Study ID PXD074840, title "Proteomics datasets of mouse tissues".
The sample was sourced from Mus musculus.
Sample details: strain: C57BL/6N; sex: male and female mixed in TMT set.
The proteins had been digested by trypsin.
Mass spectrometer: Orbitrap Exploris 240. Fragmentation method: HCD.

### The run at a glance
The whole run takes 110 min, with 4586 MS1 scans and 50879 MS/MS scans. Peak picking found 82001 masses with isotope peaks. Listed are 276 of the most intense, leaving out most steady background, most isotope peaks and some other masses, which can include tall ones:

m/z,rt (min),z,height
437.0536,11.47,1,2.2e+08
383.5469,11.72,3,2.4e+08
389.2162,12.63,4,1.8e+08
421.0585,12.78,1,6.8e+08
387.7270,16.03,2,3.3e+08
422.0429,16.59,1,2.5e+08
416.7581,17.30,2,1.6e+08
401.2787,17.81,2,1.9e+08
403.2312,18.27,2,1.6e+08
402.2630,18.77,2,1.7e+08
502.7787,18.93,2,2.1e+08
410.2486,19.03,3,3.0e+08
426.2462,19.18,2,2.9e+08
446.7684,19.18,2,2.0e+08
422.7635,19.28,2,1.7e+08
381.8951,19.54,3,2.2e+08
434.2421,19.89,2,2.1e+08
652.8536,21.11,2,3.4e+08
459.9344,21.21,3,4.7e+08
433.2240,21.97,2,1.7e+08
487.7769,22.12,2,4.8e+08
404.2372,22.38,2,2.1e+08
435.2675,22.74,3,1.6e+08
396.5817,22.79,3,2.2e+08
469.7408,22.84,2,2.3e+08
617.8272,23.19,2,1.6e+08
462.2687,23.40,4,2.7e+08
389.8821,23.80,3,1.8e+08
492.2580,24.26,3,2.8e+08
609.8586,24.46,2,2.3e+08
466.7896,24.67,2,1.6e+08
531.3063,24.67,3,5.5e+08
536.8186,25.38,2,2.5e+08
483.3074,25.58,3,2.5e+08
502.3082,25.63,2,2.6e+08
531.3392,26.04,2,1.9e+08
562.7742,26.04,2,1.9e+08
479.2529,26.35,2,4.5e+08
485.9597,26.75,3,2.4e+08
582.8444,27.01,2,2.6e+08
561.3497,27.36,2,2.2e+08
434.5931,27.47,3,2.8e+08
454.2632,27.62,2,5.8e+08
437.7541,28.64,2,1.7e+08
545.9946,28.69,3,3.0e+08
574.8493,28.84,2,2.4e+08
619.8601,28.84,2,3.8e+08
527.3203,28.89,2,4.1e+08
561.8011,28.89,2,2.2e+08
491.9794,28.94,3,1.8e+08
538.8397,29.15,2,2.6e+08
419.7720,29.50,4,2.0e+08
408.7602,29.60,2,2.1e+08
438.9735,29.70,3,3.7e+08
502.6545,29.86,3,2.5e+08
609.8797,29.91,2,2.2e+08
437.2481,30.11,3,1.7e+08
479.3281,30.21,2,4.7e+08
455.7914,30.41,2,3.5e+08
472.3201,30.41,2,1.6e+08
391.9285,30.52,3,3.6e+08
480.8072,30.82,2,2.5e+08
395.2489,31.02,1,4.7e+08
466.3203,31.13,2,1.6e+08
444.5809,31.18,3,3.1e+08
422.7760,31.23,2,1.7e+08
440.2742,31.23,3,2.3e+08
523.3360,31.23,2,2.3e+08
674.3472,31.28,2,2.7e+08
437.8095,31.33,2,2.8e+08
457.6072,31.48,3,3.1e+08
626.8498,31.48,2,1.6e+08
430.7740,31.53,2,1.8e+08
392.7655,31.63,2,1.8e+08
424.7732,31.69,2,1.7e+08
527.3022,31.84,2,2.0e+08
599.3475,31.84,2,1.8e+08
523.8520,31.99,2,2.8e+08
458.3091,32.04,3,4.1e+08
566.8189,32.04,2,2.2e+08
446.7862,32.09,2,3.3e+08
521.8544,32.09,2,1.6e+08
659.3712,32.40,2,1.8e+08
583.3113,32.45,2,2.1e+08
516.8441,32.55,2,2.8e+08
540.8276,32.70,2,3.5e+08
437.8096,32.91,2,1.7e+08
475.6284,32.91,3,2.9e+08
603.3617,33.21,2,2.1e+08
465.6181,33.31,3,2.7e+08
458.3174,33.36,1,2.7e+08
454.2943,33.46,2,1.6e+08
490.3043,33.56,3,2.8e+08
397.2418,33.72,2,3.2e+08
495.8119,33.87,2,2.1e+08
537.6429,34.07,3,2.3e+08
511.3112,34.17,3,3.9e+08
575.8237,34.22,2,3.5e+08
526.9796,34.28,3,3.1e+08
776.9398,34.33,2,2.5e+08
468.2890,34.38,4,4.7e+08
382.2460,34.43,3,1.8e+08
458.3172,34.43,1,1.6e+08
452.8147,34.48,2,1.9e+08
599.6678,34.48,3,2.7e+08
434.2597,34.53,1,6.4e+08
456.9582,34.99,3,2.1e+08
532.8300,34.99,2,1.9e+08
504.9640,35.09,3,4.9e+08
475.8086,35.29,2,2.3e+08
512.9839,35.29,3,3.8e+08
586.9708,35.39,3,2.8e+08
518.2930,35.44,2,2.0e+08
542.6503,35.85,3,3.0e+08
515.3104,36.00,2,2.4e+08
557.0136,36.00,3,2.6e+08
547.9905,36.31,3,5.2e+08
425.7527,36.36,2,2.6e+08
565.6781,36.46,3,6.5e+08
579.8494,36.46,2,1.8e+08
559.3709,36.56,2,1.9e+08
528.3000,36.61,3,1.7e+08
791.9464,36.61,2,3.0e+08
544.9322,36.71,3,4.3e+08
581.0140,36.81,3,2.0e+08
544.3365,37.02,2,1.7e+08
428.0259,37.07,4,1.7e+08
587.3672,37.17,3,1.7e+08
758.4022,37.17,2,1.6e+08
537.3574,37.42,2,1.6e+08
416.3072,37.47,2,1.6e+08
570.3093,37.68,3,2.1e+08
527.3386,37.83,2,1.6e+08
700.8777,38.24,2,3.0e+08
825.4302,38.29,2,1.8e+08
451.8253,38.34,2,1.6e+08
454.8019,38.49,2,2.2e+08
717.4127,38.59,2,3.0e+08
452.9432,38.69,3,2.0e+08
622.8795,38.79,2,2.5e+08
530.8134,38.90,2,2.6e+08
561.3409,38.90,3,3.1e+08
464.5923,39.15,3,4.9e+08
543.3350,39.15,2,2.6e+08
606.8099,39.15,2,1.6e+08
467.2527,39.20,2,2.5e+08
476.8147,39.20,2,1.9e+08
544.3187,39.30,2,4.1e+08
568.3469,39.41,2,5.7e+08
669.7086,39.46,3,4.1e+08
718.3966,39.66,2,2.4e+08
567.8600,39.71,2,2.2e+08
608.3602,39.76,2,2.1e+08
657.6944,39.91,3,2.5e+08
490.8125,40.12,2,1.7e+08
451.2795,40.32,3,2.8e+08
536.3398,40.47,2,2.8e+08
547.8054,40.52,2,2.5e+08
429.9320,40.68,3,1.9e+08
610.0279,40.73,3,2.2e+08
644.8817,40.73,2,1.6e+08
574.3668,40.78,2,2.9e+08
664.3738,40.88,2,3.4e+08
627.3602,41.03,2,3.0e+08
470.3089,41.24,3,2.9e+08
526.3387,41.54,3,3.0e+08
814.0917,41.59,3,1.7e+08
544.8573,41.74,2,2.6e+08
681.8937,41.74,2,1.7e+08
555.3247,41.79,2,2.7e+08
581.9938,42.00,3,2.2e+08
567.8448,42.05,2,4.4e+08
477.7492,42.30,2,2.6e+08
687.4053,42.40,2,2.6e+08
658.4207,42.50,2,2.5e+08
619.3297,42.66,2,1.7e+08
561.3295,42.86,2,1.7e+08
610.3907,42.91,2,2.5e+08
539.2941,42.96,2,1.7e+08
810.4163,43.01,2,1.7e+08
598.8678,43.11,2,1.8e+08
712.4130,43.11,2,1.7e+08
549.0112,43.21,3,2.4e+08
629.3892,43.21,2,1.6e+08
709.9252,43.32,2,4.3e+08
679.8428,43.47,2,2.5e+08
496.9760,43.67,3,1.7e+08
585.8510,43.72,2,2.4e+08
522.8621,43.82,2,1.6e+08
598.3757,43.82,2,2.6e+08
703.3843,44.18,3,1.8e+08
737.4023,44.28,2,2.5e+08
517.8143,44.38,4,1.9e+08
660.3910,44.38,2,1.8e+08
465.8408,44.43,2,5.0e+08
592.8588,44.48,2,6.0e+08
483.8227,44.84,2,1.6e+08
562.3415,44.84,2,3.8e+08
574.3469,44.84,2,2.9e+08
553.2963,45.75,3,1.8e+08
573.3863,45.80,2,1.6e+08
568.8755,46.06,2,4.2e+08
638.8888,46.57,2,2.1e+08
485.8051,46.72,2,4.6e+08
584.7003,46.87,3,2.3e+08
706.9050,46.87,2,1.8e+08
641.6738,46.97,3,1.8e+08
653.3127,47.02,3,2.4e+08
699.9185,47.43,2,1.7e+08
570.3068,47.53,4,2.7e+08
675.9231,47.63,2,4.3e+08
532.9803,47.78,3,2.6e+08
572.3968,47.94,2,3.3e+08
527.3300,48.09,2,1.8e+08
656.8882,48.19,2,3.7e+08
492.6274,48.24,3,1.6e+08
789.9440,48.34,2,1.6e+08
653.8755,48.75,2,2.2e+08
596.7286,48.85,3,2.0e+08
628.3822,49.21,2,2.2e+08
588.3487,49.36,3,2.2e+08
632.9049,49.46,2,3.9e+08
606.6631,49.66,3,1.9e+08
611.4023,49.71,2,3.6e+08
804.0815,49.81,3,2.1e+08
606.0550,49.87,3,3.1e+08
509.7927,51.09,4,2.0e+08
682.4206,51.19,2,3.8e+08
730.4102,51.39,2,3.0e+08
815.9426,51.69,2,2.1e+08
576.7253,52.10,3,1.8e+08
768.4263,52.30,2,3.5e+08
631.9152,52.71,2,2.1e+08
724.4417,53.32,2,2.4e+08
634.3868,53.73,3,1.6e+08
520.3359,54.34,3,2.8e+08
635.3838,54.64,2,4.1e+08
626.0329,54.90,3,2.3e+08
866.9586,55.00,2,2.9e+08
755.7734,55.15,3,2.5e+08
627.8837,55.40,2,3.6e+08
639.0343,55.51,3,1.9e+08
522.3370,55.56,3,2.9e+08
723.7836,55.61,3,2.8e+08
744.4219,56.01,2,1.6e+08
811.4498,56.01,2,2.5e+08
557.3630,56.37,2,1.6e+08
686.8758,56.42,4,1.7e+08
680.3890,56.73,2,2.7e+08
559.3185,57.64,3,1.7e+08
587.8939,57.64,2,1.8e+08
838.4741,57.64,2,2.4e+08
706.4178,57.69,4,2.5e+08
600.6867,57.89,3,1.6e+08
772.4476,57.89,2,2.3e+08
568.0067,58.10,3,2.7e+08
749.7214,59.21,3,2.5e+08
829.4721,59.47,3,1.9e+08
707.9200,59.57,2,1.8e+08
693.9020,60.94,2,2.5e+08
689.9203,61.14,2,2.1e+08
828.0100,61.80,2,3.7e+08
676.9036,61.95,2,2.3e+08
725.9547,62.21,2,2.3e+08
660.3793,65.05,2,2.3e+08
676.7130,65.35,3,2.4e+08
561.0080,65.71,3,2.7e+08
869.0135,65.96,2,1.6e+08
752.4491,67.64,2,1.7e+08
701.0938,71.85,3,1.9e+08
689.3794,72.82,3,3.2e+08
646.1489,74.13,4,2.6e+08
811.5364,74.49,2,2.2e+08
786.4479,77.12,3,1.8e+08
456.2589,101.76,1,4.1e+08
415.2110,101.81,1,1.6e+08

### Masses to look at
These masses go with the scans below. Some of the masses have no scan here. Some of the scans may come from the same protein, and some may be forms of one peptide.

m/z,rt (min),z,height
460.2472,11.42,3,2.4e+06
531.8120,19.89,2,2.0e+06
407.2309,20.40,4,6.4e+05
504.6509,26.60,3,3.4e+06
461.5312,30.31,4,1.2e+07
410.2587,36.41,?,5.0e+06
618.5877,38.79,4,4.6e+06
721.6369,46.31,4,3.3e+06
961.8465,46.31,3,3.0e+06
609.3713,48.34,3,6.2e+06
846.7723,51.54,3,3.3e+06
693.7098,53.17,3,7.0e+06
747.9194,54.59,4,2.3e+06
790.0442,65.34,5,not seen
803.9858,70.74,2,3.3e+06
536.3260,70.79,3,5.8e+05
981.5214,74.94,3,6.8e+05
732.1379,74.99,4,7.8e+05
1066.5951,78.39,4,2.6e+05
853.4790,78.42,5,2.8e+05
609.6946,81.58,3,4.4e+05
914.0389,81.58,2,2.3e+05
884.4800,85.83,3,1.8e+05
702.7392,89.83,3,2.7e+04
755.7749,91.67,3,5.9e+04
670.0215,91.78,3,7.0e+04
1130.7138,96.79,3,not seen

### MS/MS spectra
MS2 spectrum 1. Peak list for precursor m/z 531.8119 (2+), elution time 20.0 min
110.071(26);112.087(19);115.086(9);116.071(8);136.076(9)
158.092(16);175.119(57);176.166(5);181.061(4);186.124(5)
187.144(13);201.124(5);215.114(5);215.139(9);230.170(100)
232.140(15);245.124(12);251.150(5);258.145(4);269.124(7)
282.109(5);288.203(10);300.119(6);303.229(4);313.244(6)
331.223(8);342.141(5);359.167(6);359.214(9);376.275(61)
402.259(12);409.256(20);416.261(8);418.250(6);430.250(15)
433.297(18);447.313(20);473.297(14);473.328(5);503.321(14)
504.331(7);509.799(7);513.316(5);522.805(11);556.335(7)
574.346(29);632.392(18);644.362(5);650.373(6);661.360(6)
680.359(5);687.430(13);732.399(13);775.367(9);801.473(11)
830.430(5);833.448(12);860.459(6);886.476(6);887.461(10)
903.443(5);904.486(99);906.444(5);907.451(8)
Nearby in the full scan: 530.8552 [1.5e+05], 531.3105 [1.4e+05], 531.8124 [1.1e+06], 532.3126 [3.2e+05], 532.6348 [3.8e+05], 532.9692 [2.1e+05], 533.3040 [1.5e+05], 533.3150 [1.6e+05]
Peak assignments: imm(R-NH3) = 112.087 | y1-NH3 = 158.092 | y1 = 175.119 | y2-NH3 = 245.124 | a1 = 303.229 | b1 = 331.223 | y3-NH3 = 359.167 | b2 = 402.259 | b3 = 473.297 | prec-H2O^2 = 522.805 | b4-H2O = 556.335 | b4 = 574.346 | y6 = 661.360 | b5 = 687.430 | y7 = 732.399 | b6 = 801.473
Best hit: (tmt)-TAATLNSR
How sure: very likely

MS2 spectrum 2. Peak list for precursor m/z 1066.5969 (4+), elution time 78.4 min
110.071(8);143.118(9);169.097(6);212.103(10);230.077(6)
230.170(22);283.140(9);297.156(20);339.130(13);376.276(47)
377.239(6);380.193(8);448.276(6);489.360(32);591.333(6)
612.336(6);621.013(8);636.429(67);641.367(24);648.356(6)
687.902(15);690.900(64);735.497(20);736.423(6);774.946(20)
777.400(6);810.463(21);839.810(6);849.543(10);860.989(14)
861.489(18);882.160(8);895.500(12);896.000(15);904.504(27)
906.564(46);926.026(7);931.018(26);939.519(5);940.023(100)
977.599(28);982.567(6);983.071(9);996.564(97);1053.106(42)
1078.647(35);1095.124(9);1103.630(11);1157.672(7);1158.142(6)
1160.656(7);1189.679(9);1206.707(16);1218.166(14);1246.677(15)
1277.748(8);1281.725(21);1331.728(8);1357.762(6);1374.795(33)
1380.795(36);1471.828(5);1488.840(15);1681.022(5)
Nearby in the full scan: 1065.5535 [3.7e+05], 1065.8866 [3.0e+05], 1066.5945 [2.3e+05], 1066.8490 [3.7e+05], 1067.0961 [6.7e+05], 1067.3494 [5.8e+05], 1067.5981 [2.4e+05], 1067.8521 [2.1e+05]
Peak assignments: int PA = 169.097 | int NP = 212.103 | int ND = 230.077 | intact tag = 230.170 | int NPA = 283.140 | int PAQ = 297.156 | y1 = 376.276 | b1 = 377.239 | b2 = 448.276 | y2 = 489.360 | y3 = 636.429 | b7^2 = 641.367 | b4 = 648.356 | y11^2 = 687.902 | b8^2 = 690.900 | y4 = 735.497 | b10^2 = 774.946 | b5 = 777.400 | b11^2 = 810.463 | y5 = 849.543 | b12^2 = 860.989 | b12^2 isotope = 861.489 | b13-H2O^2 = 895.500 | b13-H2O^2 isotope = 896.000 | b13^2 = 904.504 | y6 = 906.564 | b14-H2O^2 = 931.018 | b14^2 = 940.023 | y7 = 977.599 | b15^2 = 996.564 | b16^2 = 1053.106 | y8 = 1078.647 | b17-NH3^2 = 1095.124 | b17^2 = 1103.630 | b18^2 = 1160.656 | y9-NH3 = 1189.679 | y9 = 1206.707 | b19^2 = 1218.166 | b20^2 = 1246.677 | y10 = 1277.748 | b7 = 1281.725 | b22^2 = 1331.728 | y11-NH3 = 1357.762 | y11 = 1374.795 | b8 = 1380.795 | y12 = 1488.840
Best hit: (tmt)-FAAEEFK(tmt)VPAATSAIITNDGIGINPAQTAGNVFLK(tmt)
How sure: near certain

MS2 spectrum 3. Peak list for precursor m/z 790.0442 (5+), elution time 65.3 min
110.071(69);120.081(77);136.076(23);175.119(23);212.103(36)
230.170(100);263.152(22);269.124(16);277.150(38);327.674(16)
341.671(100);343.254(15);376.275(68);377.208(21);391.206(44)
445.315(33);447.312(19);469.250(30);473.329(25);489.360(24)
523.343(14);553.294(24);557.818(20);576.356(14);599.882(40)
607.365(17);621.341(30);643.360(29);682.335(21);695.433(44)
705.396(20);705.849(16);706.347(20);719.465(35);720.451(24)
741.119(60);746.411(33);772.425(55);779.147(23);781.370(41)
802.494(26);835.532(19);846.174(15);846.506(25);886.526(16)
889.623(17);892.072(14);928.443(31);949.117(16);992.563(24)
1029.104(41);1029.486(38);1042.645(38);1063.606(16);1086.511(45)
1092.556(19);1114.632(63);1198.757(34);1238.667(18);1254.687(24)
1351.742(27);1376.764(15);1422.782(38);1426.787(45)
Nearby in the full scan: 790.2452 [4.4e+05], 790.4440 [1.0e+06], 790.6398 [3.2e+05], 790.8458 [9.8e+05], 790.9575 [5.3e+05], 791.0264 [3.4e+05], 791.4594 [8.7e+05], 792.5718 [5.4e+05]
Peak assignments: imm(H) = 110.071 | imm(F) = 120.081 | imm(Y) = 136.076 | intact tag = 230.170 | int GPN = 269.124 | y1 = 376.275 | y4^2 = 445.315 | y7^2 = 599.882 | b3 = 621.341 | y13^3 = 695.433 | y14^3 = 741.119 | b4 = 781.370 | y16^3 = 802.494 | y9^2 = 835.532 | y17^3 = 846.174 | y17^3 isotope = 846.506 | y4 = 889.623 | y10^2 = 892.072 | b5 = 928.443 | b6 = 1029.486 | y13^2 = 1042.645 | b7 = 1086.511 | y7 = 1198.757
Best hit: (tmt)-YVEC(cam)FTGPNIMALHGMLINK(tmt)PPDVGK(tmt)K(tmt)
How sure: near certain
Probable co-eluting peptide: (tmt)-TIYISGQVGLDPSSGQLVPGGVVEEAK(tmt) (4+, m/z 790.44): y2 = 447.312 | y3 = 576.356 | b3 = 607.365 | y4 = 705.396 | b4 = 720.451 | b7 = 992.563 | y9 = 1114.632 | b11 = 1376.764

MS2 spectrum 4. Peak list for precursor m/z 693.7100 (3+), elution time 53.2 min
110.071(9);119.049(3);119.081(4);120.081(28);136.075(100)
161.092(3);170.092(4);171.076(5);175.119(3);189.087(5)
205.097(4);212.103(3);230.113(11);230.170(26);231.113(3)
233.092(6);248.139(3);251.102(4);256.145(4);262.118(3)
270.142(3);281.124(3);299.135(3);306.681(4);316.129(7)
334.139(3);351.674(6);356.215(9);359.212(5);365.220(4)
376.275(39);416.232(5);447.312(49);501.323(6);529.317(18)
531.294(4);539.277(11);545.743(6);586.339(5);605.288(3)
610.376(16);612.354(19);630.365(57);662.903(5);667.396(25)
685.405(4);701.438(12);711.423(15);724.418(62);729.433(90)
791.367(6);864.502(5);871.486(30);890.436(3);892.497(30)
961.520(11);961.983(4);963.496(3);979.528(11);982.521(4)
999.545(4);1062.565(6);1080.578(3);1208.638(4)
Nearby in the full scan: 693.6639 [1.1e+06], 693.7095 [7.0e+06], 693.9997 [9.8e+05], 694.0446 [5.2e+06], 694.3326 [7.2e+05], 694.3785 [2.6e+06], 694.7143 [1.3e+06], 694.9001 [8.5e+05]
Peak assignments: imm(F) = 120.081 | imm(Y) = 136.075 | int ST-CO = 161.092 | int ST-H2O = 171.076 | int ST = 189.087 | int FG = 205.097 | int TQ-H2O = 212.103 | int TQ = 230.113 | intact tag = 230.170 | int YS-H2O = 233.092 | int YS = 251.102 | int FGG = 262.118 | b1 = 359.212 | y1 = 376.275 | b2 = 416.232 | y2 = 447.312 | a3 = 501.323 | b3 = 529.317 | y3 = 610.376 | b4-H2O = 612.354 | b4 = 630.365 | y4 = 667.396 | a5 = 701.438 | b5-H2O = 711.423 | y5 = 724.418 | b5 = 729.433 | a6 = 864.502 | y6 = 871.486 | b6 = 892.497 | b7-H2O = 961.520 | b7 = 979.528 | y7-NH3 = 982.521 | y7 = 999.545 | b8-H2O = 1062.565 | b8 = 1080.578 | b9 = 1208.638
Best hit: (tmt)-EGITVYSTQFGGYAK(tmt)
How sure: near certain
Probable co-eluting peptide: (tmt)-GDHYLC(cam)DVVWATEER (3+, m/z 693.66): y1 = 175.119 | b3 = 539.277 | y5 = 605.288 | y6 = 791.367 | y7 = 890.436

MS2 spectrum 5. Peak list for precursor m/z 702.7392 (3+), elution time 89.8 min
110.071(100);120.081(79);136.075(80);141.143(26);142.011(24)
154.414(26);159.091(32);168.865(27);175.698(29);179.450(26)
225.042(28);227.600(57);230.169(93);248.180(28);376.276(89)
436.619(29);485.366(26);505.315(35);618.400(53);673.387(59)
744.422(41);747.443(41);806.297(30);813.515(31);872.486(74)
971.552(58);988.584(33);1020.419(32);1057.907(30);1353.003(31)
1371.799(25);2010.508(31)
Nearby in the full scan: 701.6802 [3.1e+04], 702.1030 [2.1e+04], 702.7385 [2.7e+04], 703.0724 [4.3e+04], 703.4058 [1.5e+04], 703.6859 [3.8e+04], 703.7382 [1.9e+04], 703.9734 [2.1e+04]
Peak assignments: imm(F) = 120.081 | imm(W) = 159.091 | intact tag = 230.169 | y1 = 376.276 | y2 = 505.315 | y3 = 618.400 | b4 = 673.387 | b5 = 744.422 | y4 = 747.443 | b6 = 872.486 | b7 = 971.552 | y6 = 988.584
Best hit: (tmt)-ASWVAQVFLQELEK(tmt)
How sure: near certain

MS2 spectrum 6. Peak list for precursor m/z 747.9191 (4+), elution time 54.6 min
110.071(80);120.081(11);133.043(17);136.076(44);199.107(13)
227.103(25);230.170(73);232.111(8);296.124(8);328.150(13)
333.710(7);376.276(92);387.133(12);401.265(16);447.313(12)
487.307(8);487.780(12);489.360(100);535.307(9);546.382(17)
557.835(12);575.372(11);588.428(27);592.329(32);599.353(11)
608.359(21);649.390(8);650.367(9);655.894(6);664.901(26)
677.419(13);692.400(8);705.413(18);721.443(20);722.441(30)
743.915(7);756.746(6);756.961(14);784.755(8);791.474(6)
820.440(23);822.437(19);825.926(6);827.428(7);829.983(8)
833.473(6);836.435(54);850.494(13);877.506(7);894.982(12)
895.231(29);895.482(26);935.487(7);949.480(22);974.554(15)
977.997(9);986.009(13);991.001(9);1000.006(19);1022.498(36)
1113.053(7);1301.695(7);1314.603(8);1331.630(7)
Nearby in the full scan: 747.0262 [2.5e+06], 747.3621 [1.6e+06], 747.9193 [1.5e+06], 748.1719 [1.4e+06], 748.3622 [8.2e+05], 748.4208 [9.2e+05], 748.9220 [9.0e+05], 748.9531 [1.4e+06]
Peak assignments: imm(H) = 110.071 | imm(F) = 120.081 | imm(C(cam)) = 133.043 | intact tag = 230.170 | y1 = 376.276 | b3^2 = 401.265 | y2 = 447.313 | b6^2 = 557.835 | y3 = 575.372 | b7-H2O^2 = 599.353 | b7^2 = 608.359 | b8-H2O^2 = 655.894 | b8^2 = 664.901 | y4-NH3 = 705.413 | b9^2 = 721.443 | y4 = 722.441 | b10^2 = 756.961 | y5-NH3 = 833.473 | y5 = 850.494
Best hit: (tmt)-K(tmt)VDGQQTIIAC(cam)IESHQFQAK(tmt)
How sure: near certain

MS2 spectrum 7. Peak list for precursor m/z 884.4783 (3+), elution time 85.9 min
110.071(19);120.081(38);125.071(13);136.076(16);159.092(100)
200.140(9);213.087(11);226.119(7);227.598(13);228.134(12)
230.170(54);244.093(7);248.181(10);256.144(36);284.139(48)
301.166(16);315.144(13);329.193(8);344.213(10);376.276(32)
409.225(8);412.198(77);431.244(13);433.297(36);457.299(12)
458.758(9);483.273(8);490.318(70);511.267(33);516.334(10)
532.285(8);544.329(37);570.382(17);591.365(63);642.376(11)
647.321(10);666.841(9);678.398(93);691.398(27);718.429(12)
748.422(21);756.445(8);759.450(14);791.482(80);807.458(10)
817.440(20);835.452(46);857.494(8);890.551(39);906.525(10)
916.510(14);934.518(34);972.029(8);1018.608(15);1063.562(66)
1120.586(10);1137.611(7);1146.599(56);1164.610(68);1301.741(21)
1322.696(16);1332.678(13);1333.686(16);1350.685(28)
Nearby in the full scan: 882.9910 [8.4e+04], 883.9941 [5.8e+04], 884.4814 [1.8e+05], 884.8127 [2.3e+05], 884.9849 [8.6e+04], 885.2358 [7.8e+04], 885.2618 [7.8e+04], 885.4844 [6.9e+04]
Peak assignments: imm(F) = 120.081 | imm(W) = 159.092 | int QV-CO = 200.140 | int QV = 228.134 | intact tag = 230.170 | int WP-CO = 256.144 | int WP = 284.139 | int WQ = 315.144 | b1 = 344.213 | y1 = 376.276 | int PWQ = 412.198 | b2 = 431.244 | y2 = 433.297 | y3 = 490.318 | int PWQV = 511.267 | a3 = 516.334 | b3 = 544.329 | y4 = 591.365 | y5 = 678.398 | b4 = 691.398 | b5 = 748.422 | y6 = 791.482 | a6 = 807.458 | b6-H2O = 817.440 | b6 = 835.452 | y7 = 890.551 | a7 = 906.525 | b7-H2O = 916.510 | b7 = 934.518 | y8 = 1018.608 | b8 = 1063.562 | b9-H2O = 1146.599 | b9 = 1164.610 | y10 = 1301.741 | a10 = 1322.696 | b10-H2O = 1332.678 | b10-H2O isotope = 1333.686 | b10 = 1350.685
Best hit: (tmt)-NSLFGSVETWPWQVLSTGGK(tmt)
How sure: near certain

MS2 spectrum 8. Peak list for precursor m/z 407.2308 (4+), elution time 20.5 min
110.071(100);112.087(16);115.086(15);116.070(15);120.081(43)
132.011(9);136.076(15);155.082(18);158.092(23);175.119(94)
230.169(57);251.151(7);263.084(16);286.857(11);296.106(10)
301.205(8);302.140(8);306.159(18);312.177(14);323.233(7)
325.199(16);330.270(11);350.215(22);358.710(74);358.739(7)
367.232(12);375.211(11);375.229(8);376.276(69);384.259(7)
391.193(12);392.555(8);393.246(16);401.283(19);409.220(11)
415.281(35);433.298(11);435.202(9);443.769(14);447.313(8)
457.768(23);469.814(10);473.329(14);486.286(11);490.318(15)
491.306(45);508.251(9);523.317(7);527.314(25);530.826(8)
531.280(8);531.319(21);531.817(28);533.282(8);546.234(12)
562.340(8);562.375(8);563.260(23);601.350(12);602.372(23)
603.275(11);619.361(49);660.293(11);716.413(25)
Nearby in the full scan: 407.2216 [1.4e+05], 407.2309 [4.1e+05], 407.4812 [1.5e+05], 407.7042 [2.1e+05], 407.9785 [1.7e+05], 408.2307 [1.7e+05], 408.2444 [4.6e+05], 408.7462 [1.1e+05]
Peak assignments: imm(H) = 110.071 | imm(R-NH3) = 112.087 | y1-NH3 = 158.092 | y1 = 175.119 | intact tag = 230.169 | y5^2 = 302.140 | b2^2 = 358.739 | y3 = 391.193 | b3^2 = 415.281 | y5 = 603.275 | y6 = 660.293
Best hit: (tmt)-EK(tmt)LHGPDSER
How sure: near certain

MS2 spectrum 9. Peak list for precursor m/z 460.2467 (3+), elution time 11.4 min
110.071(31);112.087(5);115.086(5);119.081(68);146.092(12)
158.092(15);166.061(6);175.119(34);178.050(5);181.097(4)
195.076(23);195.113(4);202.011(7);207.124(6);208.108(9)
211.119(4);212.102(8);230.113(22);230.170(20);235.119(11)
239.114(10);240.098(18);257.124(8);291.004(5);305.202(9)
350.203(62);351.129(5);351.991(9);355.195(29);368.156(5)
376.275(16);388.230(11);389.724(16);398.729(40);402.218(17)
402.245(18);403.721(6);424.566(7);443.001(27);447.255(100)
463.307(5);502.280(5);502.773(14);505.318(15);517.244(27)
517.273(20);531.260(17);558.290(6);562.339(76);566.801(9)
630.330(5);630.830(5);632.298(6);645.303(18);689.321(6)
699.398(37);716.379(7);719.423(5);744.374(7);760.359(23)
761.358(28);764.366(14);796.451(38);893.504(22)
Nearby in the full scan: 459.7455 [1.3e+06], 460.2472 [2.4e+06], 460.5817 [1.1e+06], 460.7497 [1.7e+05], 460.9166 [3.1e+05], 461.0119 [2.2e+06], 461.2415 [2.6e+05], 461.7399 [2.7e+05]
Peak assignments: imm(H) = 110.071 | int PP = 195.113 | int PH-CO = 207.124 | b2-H2O = 212.102 | b2 = 230.113 | intact tag = 230.170 | int PH = 235.119 | int QQ = 257.124 | y4^2 = 350.203 | y1 = 376.275 | y5-H2O^2 = 389.724 | y5^2 = 398.729 | y6^2 = 447.255 | y7-H2O^2 = 502.280 | y7-NH3^2 = 502.773 | y2 = 505.318 | y3 = 562.339 | y8-NH3^2 = 566.801 | y9-NH3^2 = 630.830 | y4 = 699.398 | y5 = 796.451 | y6 = 893.504
Best hit: TQQQPPHGEK(tmt)
How sure: near certain

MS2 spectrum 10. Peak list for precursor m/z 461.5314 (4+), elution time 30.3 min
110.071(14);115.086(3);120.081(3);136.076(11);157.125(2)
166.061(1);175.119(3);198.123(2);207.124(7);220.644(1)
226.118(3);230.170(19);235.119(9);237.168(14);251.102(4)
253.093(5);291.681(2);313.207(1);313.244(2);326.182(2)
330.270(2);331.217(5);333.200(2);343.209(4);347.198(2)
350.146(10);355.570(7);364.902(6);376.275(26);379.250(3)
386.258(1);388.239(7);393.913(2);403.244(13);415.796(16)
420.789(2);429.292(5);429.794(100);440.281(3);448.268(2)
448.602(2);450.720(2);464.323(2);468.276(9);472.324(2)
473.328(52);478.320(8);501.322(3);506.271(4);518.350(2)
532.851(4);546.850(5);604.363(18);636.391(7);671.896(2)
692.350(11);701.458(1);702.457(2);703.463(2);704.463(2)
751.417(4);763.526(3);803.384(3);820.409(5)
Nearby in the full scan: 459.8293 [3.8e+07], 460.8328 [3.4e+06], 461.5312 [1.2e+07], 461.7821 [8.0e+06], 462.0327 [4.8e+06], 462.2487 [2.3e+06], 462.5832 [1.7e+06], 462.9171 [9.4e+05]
Peak assignments: imm(H) = 110.071 | imm(Y) = 136.076 | int PH-CO = 207.124 | intact tag = 230.170 | int PH = 235.119 | y2^2 = 237.168 | int HD = 253.093 | int PHD = 350.146 | b6^3 = 364.902 | y1 = 376.275 | b2 = 388.239 | b7^3 = 403.244 | b4-H2O^2 = 420.789 | b4^2 = 429.794 | y7^3 = 448.268 | y7^3 isotope = 448.602 | y2 = 473.328 | b5^2 = 478.320 | b3 = 501.322 | b6^2 = 546.850 | b7^2 = 604.363 | y3 = 636.391 | y7^2 = 671.896 | y4 = 751.417
Best hit: (tmt)-GTLK(tmt)PHDYPK(tmt)
How sure: near certain
Probable co-eluting peptide: (tmt)-THPQWYPAR (3+, m/z 462.25): y1 = 175.119 | y3 = 343.209 | b2 = 468.276 | y4 = 506.271 | y5 = 692.350 | y6 = 820.409

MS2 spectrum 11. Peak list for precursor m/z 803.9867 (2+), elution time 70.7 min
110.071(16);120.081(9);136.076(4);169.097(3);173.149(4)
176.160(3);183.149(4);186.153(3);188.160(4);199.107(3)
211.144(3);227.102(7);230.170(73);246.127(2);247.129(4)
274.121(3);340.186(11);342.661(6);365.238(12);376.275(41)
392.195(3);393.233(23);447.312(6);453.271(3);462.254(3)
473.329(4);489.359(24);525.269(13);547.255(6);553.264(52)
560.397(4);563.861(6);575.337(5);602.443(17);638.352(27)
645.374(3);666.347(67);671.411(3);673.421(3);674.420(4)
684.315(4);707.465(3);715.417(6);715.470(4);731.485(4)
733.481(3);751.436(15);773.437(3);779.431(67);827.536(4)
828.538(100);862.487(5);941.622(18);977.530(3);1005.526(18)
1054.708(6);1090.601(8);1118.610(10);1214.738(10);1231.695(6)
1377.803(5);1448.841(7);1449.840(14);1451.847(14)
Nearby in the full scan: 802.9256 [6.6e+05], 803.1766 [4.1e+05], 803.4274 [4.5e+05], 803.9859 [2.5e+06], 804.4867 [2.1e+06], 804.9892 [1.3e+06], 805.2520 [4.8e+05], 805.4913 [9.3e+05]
Peak assignments: imm(Y) = 136.076 | int LP-CO = 183.149 | int PE-CO = 199.107 | int LP = 211.144 | int PE = 227.102 | intact tag = 230.170 | int C(cam)L-CO = 246.127 | int C(cam)L = 274.121 | int LPE = 340.186 | a1 = 365.238 | y1 = 376.275 | b1 = 393.233 | int LLPE = 453.271 | y2 = 489.359 | a2 = 525.269 | b2 = 553.264 | y3 = 602.443 | a3 = 638.352 | b3 = 666.347 | y4 = 731.485 | a4 = 751.436 | b4 = 779.431 | y5 = 828.538 | y6 = 941.622 | a6 = 977.530 | b6 = 1005.526 | y7 = 1054.708 | b7 = 1118.610 | y8 = 1214.738 | b8 = 1231.695
Best hit: (tmt)-YC(cam)LLPEILK(tmt)
How sure: near certain

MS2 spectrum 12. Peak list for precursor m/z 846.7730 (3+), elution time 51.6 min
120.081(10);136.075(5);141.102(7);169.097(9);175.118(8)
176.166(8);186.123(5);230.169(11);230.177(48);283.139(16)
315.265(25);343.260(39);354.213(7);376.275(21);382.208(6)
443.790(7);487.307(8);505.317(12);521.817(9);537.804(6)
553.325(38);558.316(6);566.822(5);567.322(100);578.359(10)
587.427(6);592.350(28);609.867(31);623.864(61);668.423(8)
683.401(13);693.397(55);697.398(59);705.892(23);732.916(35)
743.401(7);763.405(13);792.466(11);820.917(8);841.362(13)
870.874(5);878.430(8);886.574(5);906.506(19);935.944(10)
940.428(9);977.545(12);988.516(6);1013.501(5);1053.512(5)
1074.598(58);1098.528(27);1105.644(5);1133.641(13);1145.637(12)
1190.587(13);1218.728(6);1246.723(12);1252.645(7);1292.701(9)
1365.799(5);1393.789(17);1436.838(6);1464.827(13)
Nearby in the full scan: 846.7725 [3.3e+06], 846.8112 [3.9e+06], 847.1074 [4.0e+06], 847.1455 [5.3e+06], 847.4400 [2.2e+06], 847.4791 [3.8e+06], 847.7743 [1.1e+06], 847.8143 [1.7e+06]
Peak assignments: imm(Y) = 136.075 | y1 = 175.118 | intact tag = 230.169 | b1 = 343.260 | b4 = 668.423 | y10^2 = 705.892 | b9^2 = 743.401 | y11^2 = 763.405 | y12^2 = 820.917 | y7 = 841.362 | y13^2 = 878.430 | b13^2 = 906.506 | y14^2 = 935.944 | y8 = 940.428 | b7 = 1013.501 | y9 = 1053.512 | y17^2 = 1098.528
Best hit: (tmt)-LPLDDDDDK(tmt)IVGGYTC(cam)QR
How sure: very likely

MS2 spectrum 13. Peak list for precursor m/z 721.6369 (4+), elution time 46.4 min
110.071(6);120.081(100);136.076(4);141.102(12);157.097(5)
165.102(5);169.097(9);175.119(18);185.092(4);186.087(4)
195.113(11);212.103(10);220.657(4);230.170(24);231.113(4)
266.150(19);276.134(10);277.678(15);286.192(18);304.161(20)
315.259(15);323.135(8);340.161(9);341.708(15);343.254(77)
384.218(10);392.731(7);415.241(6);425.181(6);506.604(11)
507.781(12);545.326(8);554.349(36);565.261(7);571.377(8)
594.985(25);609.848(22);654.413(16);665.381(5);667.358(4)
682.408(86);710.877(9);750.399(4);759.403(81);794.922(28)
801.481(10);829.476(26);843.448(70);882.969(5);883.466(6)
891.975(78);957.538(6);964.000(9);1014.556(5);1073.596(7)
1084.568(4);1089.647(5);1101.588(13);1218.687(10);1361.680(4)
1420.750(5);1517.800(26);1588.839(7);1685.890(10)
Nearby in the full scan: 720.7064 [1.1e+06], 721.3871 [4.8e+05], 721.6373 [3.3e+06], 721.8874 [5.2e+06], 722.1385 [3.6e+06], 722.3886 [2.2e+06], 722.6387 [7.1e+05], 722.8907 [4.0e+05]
Peak assignments: imm(F) = 120.081 | int PA-CO = 141.102 | int SP-CO = 157.097 | int PA = 169.097 | y1 = 175.119 | int SP = 185.092 | int QG = 186.087 | int PP = 195.113 | int PN = 212.103 | intact tag = 230.170 | int PPA = 266.150 | int QF = 276.134 | y2 = 304.161 | a1 = 315.259 | int PNQ = 340.161 | b1 = 343.254 | y11^3 = 506.604 | y7^2 = 545.326 | b3 = 554.349 | int PPAPSD = 565.261 | y14^3 = 594.985 | y8^2 = 609.848 | a4 = 654.413 | b4-NH3 = 665.381 | y9^2 = 667.358 | b4 = 682.408 | y10^2 = 710.877 | y11-H2O^2 = 750.399 | y11^2 = 759.403 | y12^2 = 794.922 | a5 = 801.481 | b5 = 829.476 | y13^2 = 843.448 | y14-H2O^2 = 882.969 | y14-NH3^2 = 883.466 | y14^2 = 891.975 | b6 = 957.538 | y16^2 = 964.000 | b7 = 1014.556 | a8 = 1073.596 | b8-NH3 = 1084.568 | y7 = 1089.647 | b8 = 1101.588 | y8 = 1218.687 | y10 = 1420.750 | y11 = 1517.800 | y12 = 1588.839 | y13 = 1685.890
Best hit: (tmt)-IPNQFQGSPPAPSDESVK(tmt)IEER
How sure: near certain

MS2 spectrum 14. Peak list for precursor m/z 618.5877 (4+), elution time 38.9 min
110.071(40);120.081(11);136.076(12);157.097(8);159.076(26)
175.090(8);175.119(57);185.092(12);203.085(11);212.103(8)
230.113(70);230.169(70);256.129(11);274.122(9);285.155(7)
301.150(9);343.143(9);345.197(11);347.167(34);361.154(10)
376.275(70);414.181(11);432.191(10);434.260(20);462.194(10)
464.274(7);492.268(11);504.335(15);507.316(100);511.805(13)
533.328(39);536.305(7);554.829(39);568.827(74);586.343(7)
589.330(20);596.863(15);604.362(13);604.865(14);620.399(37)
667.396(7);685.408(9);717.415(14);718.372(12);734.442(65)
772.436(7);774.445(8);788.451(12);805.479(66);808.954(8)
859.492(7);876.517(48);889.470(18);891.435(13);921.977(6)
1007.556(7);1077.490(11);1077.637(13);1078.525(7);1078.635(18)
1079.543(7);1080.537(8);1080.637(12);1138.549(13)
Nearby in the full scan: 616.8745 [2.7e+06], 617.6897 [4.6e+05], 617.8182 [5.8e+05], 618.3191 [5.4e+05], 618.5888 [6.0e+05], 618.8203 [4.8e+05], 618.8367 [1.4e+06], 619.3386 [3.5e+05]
Peak assignments: imm(H) = 110.071 | imm(F) = 120.081 | y1 = 175.119 | intact tag = 230.169 | b2 = 434.260 | b3 = 533.328 | y5 = 589.330 | b9^2 = 667.396 | b5 = 717.415 | y6 = 718.372 | b6 = 788.451 | b12^2 = 808.954 | y10 = 1138.549
Best hit: (tmt)-GFVPSATSK(tmt)PEGHESLVDR
How sure: near certain

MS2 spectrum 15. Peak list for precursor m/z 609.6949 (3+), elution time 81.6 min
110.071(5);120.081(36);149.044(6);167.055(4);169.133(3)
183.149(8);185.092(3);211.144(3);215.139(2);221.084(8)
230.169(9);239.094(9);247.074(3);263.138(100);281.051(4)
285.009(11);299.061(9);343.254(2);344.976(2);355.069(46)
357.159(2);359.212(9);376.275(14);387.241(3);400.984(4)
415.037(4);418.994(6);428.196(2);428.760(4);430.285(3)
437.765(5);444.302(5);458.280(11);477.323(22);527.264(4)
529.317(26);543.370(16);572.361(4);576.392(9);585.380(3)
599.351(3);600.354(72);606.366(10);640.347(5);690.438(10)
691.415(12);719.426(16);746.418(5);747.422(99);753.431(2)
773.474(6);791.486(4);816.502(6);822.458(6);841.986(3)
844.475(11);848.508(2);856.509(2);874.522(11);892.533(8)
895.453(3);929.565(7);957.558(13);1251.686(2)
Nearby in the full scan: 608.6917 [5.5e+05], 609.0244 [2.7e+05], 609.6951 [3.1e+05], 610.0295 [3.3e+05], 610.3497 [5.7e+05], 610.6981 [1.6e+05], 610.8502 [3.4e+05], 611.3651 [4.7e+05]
Peak assignments: imm(F) = 120.081 | intact tag = 230.169 | b1 = 343.254 | y1 = 376.275 | b2 = 444.302 | y2 = 477.323 | b3 = 543.370 | y3 = 576.392 | b4 = 690.438 | y4 = 691.415 | b5-H2O = 773.474 | b5 = 791.486 | y5 = 822.458 | b6-H2O = 874.522 | b6 = 892.533 | b9 = 1251.686
Best hit: (tmt)-LTVFTTLMDVTK(tmt)
How sure: near certain

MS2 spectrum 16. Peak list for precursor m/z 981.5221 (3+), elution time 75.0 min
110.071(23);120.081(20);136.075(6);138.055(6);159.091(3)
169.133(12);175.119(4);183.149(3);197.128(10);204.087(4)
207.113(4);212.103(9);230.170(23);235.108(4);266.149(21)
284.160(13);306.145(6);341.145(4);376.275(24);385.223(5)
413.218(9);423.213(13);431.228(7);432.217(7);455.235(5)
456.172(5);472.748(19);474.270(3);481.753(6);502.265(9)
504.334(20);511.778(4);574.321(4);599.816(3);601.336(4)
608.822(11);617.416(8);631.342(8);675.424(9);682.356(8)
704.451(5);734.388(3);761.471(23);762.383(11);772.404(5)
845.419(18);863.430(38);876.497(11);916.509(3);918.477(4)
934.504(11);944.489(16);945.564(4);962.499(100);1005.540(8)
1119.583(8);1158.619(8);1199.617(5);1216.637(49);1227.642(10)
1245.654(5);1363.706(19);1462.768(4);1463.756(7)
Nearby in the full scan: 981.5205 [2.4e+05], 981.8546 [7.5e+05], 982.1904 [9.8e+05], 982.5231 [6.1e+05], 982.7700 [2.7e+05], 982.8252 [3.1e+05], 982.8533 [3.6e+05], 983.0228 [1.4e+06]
Peak assignments: imm(F) = 120.081 | int VP-CO = 169.133 | int VP = 197.128 | int SF-CO = 207.113 | int PN = 212.103 | intact tag = 230.170 | int SF = 235.108 | int PVS-H2O = 266.149 | int PVS = 284.160 | int SFA = 306.145 | int PNE = 341.145 | y1 = 376.275 | int PVSF = 431.228 | int PNED = 456.172 | int PVSFA = 502.265 | y2 = 504.334 | b4 = 574.321 | y9-H2O^2 = 599.816 | y9^2 = 608.822 | y3 = 617.416 | b5 = 631.342 | y10^2 = 682.356 | y4 = 704.451 | a6 = 734.388 | y5 = 761.471 | b6 = 762.383 | b7-H2O = 845.419 | b7 = 863.430 | y6 = 876.497 | a8 = 934.504 | b8-H2O = 944.489 | b8 = 962.499 | y7 = 1005.540 | y8 = 1119.583 | b10 = 1158.619 | y9-NH3 = 1199.617 | y9 = 1216.637 | b11-H2O = 1227.642 | b11 = 1245.654 | y10 = 1363.706 | b13 = 1463.756
Best hit: (tmt)-GVGMGMTVPVSFALFPNEDGSLQK(tmt) via the M+3 peak
How sure: near certain

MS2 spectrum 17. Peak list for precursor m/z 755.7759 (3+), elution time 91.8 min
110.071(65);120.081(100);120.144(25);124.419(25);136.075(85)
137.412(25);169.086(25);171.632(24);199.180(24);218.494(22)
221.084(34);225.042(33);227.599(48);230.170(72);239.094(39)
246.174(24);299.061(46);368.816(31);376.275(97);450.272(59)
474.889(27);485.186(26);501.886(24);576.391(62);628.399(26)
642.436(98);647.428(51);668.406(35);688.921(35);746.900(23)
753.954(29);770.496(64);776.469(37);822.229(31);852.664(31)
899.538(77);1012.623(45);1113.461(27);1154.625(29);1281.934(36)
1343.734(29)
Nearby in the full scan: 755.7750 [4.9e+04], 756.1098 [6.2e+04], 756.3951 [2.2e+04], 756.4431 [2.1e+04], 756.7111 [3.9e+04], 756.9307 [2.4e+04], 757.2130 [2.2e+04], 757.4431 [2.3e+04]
Peak assignments: imm(Y) = 136.075 | intact tag = 230.170 | y1 = 376.275 | y3 = 576.391 | b4 = 642.436 | y4 = 647.428 | b5 = 770.496 | y5 = 776.469 | b6 = 899.538 | b7 = 1012.623 | y8 = 1154.625
Best hit: (tmt)-VSIIQELVTNYEASLK(tmt)
How sure: near certain

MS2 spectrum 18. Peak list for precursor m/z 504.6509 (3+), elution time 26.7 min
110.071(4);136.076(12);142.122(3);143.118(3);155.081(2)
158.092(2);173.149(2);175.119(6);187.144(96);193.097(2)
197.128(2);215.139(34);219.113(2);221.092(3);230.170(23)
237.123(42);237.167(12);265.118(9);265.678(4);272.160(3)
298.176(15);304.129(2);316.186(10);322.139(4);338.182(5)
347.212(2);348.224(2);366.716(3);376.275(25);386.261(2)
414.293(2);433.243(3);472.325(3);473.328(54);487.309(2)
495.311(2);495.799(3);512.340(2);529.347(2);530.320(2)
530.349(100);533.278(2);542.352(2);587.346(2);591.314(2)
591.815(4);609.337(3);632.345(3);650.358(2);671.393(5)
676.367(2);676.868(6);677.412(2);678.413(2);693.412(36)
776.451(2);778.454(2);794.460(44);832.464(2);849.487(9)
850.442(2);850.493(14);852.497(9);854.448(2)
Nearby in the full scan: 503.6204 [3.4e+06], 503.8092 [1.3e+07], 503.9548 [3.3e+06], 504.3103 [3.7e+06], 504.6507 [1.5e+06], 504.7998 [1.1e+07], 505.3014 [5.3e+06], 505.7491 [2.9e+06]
Peak assignments: none made
Best hit: not identified

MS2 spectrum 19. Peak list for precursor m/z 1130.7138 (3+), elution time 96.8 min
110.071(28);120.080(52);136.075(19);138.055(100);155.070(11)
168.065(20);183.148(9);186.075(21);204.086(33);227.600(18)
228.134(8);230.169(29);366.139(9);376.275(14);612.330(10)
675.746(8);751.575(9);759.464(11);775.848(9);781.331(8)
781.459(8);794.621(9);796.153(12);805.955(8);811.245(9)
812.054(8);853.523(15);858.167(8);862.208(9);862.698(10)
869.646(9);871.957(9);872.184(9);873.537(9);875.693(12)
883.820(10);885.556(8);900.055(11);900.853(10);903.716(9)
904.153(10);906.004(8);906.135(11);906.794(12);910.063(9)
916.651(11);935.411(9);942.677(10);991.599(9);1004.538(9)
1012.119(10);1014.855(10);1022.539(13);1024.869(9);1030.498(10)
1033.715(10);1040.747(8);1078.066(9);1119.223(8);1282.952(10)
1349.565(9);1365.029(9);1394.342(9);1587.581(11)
Peak assignments: none made
Best hit: none found

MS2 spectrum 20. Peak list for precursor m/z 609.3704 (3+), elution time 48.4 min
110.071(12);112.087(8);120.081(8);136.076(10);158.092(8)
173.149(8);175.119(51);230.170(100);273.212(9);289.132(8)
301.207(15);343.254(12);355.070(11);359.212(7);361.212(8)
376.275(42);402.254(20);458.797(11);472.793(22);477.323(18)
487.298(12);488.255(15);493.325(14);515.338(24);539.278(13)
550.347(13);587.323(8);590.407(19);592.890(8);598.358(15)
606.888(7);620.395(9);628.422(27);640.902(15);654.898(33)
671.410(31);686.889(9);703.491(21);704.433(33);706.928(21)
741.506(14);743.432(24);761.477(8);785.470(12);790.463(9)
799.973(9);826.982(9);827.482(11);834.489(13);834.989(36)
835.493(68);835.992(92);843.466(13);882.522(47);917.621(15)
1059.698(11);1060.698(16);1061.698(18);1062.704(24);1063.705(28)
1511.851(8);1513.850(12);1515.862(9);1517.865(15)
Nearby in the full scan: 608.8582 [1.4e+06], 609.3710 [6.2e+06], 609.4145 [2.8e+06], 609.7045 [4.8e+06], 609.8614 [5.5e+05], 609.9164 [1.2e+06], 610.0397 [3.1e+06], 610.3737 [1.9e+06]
Peak assignments: imm(R-NH3) = 112.087 | y1-NH3 = 158.092 | y1 = 175.119 | intact tag = 230.170 | y2-NH3 = 289.132 | b1 = 359.212 | b4^2 = 472.793 | b2 = 488.255 | b3 = 587.323 | b7^2 = 598.358 | y9^2 = 620.395 | b8^2 = 654.898 | b9^2 = 704.433 | y7 = 785.470 | y8 = 882.522
Best hit: (tmt)-EEVK(tmt)PPGIVIMR
How sure: near certain

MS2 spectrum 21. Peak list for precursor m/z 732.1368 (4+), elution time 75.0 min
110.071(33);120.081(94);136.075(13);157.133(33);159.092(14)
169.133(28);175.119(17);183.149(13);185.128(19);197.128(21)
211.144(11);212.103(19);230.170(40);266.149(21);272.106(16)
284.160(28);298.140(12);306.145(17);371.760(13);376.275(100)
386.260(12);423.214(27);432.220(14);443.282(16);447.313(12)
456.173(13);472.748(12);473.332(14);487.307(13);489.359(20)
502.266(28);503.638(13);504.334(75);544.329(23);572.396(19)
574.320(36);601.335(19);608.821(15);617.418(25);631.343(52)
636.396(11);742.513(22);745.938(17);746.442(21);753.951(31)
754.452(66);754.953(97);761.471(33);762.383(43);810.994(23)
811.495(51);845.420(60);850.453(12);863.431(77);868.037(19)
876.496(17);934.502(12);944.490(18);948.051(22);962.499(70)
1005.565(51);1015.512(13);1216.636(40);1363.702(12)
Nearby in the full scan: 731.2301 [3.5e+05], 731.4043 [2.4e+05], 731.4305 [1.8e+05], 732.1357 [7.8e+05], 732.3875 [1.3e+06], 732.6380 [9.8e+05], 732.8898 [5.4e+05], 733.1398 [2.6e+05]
Peak assignments: imm(F) = 120.081 | int VP-CO = 169.133 | int VP = 197.128 | int PN = 212.103 | intact tag = 230.170 | int PVS-H2O = 266.149 | int PVS = 284.160 | int SFA = 306.145 | y1 = 376.275 | b2 = 386.260 | b3 = 443.282 | int PNED = 456.173 | y2-NH3 = 487.307 | int PVSFA = 502.266 | y2 = 504.334 | b4 = 574.320 | int PVSFAV = 601.335 | y9^2 = 608.821 | y3 = 617.418 | b5 = 631.343 | y5 = 761.471 | b6 = 762.383 | b7-H2O = 845.420 | b7 = 863.431 | y6 = 876.496 | a8 = 934.502 | b8-H2O = 944.490 | b8 = 962.499 | y9 = 1216.636 | y10 = 1363.702
Best hit: (tmt)-GVGMGMTVPVSFAVFPNEDGSLQK(tmt)
How sure: near certain

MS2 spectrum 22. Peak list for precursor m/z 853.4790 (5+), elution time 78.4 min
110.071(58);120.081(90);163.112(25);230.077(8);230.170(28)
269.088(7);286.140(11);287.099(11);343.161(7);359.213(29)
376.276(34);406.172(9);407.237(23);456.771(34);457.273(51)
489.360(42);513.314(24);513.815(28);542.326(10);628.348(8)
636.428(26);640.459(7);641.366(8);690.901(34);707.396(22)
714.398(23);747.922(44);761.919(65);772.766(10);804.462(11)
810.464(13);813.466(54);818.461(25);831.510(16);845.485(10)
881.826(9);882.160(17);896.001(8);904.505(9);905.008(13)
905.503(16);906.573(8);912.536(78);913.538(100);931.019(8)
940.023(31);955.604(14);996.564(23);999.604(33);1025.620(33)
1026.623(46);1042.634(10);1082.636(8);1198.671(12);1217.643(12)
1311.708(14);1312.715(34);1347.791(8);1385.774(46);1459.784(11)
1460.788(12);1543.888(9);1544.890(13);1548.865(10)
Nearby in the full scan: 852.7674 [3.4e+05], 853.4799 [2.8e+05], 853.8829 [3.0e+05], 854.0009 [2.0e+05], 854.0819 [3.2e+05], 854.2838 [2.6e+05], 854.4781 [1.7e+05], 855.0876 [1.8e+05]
Same neutral mass as scan 2, in a different charge state and at about the same time. The peaks in common include scan 2's b8^2, b11^2, b13^2, b14^2, b15^2, y1, y2 and y3.
Peak assignments: imm(F) = 120.081 | intact tag = 230.170 | int DGI = 286.140 | int NDG = 287.099 | int DGIG = 343.161 | y1 = 376.276 | y2 = 489.360 | y3 = 636.428 | b7^2 = 641.366 | b8^2 = 690.901 | b11^2 = 810.464 | b13^2 = 904.505 | b13^2 isotope = 905.008 | b13^2 2nd isotope = 905.503 | b14-H2O^2 = 931.019 | b14^2 = 940.023 | b15^2 = 996.564
Best hit: (tmt)-FAAEEFK(tmt)VPAATSAIITNDGIGINPAQTAGNVFLK(tmt)
How sure: very likely

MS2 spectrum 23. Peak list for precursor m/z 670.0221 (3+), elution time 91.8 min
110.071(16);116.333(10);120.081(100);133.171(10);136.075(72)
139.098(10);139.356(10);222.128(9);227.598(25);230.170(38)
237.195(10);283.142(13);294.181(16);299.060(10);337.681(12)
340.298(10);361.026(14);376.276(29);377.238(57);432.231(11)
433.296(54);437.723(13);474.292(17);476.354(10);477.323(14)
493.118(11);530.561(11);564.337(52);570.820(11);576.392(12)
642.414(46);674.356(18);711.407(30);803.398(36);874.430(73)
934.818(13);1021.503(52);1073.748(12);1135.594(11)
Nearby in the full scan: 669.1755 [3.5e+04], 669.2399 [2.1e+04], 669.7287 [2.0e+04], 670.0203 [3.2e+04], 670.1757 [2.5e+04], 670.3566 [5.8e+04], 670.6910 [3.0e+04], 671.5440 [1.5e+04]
Peak assignments: imm(F) = 120.081 | imm(Y) = 136.075 | intact tag = 230.170 | y1 = 376.276 | b2 = 432.231 | y2 = 433.296 | y3 = 564.337 | b4 = 674.356 | y4 = 711.407 | b5 = 803.398 | b6 = 874.430 | b7 = 1021.503
Best hit: (tmt)-SDLEEAFLYFMGK(tmt)
How sure: near certain

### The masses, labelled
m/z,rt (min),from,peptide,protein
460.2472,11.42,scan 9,TQQQPPHGEK(tmt),Vars1
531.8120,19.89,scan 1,(tmt)-TAATLNSR,Prss3b
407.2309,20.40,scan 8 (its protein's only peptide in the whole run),(tmt)-EK(tmt)LHGPDSER,Pacsin3 (rests on one peptide)
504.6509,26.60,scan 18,no label,-
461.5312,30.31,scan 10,(tmt)-GTLK(tmt)PHDYPK(tmt),Phyh
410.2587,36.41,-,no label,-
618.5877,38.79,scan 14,(tmt)-GFVPSATSK(tmt)PEGHESLVDR,Vars1
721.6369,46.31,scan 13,(tmt)-IPNQFQGSPPAPSDESVK(tmt)IEER,Hebp1
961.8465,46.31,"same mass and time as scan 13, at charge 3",(tmt)-IPNQFQGSPPAPSDESVK(tmt)IEER,Hebp1
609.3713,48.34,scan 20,(tmt)-EEVK(tmt)PPGIVIMR,Phyh
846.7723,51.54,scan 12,(tmt)-LPLDDDDDK(tmt)IVGGYTC(cam)QR,Prss3b
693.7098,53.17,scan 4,(tmt)-EGITVYSTQFGGYAK(tmt),Hebp1
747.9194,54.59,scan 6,(tmt)-K(tmt)VDGQQTIIAC(cam)IESHQFQAK(tmt),Capza2
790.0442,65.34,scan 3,(tmt)-YVEC(cam)FTGPNIMALHGMLINK(tmt)PPDVGK(tmt)K(tmt),Phyh
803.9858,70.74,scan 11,(tmt)-YC(cam)LLPEILK(tmt),Phyh
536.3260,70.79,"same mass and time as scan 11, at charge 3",(tmt)-YC(cam)LLPEILK(tmt),Phyh
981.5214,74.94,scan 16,(tmt)-GVGMGMTVPVSFALFPNEDGSLQK(tmt) via the M+3 peak,Hebp1
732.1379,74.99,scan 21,(tmt)-GVGMGMTVPVSFAVFPNEDGSLQK(tmt),a variant or close relative of Hebp1
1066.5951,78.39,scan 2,(tmt)-FAAEEFK(tmt)VPAATSAIITNDGIGINPAQTAGNVFLK(tmt),Ufm1
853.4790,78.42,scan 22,(tmt)-FAAEEFK(tmt)VPAATSAIITNDGIGINPAQTAGNVFLK(tmt),Ufm1
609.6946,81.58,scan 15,(tmt)-LTVFTTLMDVTK(tmt),Asah1
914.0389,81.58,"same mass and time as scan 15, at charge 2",(tmt)-LTVFTTLMDVTK(tmt),Asah1
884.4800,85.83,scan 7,(tmt)-NSLFGSVETWPWQVLSTGGK(tmt),Hebp1
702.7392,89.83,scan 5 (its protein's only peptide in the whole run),(tmt)-ASWVAQVFLQELEK(tmt),Ttc7a (rests on one peptide)
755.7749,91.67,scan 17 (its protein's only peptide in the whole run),(tmt)-VSIIQELVTNYEASLK(tmt),Naa16 (rests on one peptide)
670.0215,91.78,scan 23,(tmt)-SDLEEAFLYFMGK(tmt),Adpgk
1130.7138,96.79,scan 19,no label,-

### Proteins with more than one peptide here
- Scans 1 and 12: 2 peptides of trypsin (Prss3b, Q9CPN9). These scans cover residues 16-33 and 116-123 of its 247 residues.
- Scans 3, 10, 11 and 20: 4 peptides of Phytanoyl-CoA dioxygenase, peroxisomal (Phyh, O35386). These scans cover residues 91-102, 133-168 and 215-224 of its 338 residues.
- Scans 4, 7, 13, 16 and 21: 5 peptides of Heme-binding protein 1 (Hebp1, Q9R257) or of its close relatives.
- Scans 9 and 14: 2 peptides of Valine--tRNA ligase (Vars1, Q9Z1Q9). These scans cover residues 253-262 and 966-984 of its 1263 residues.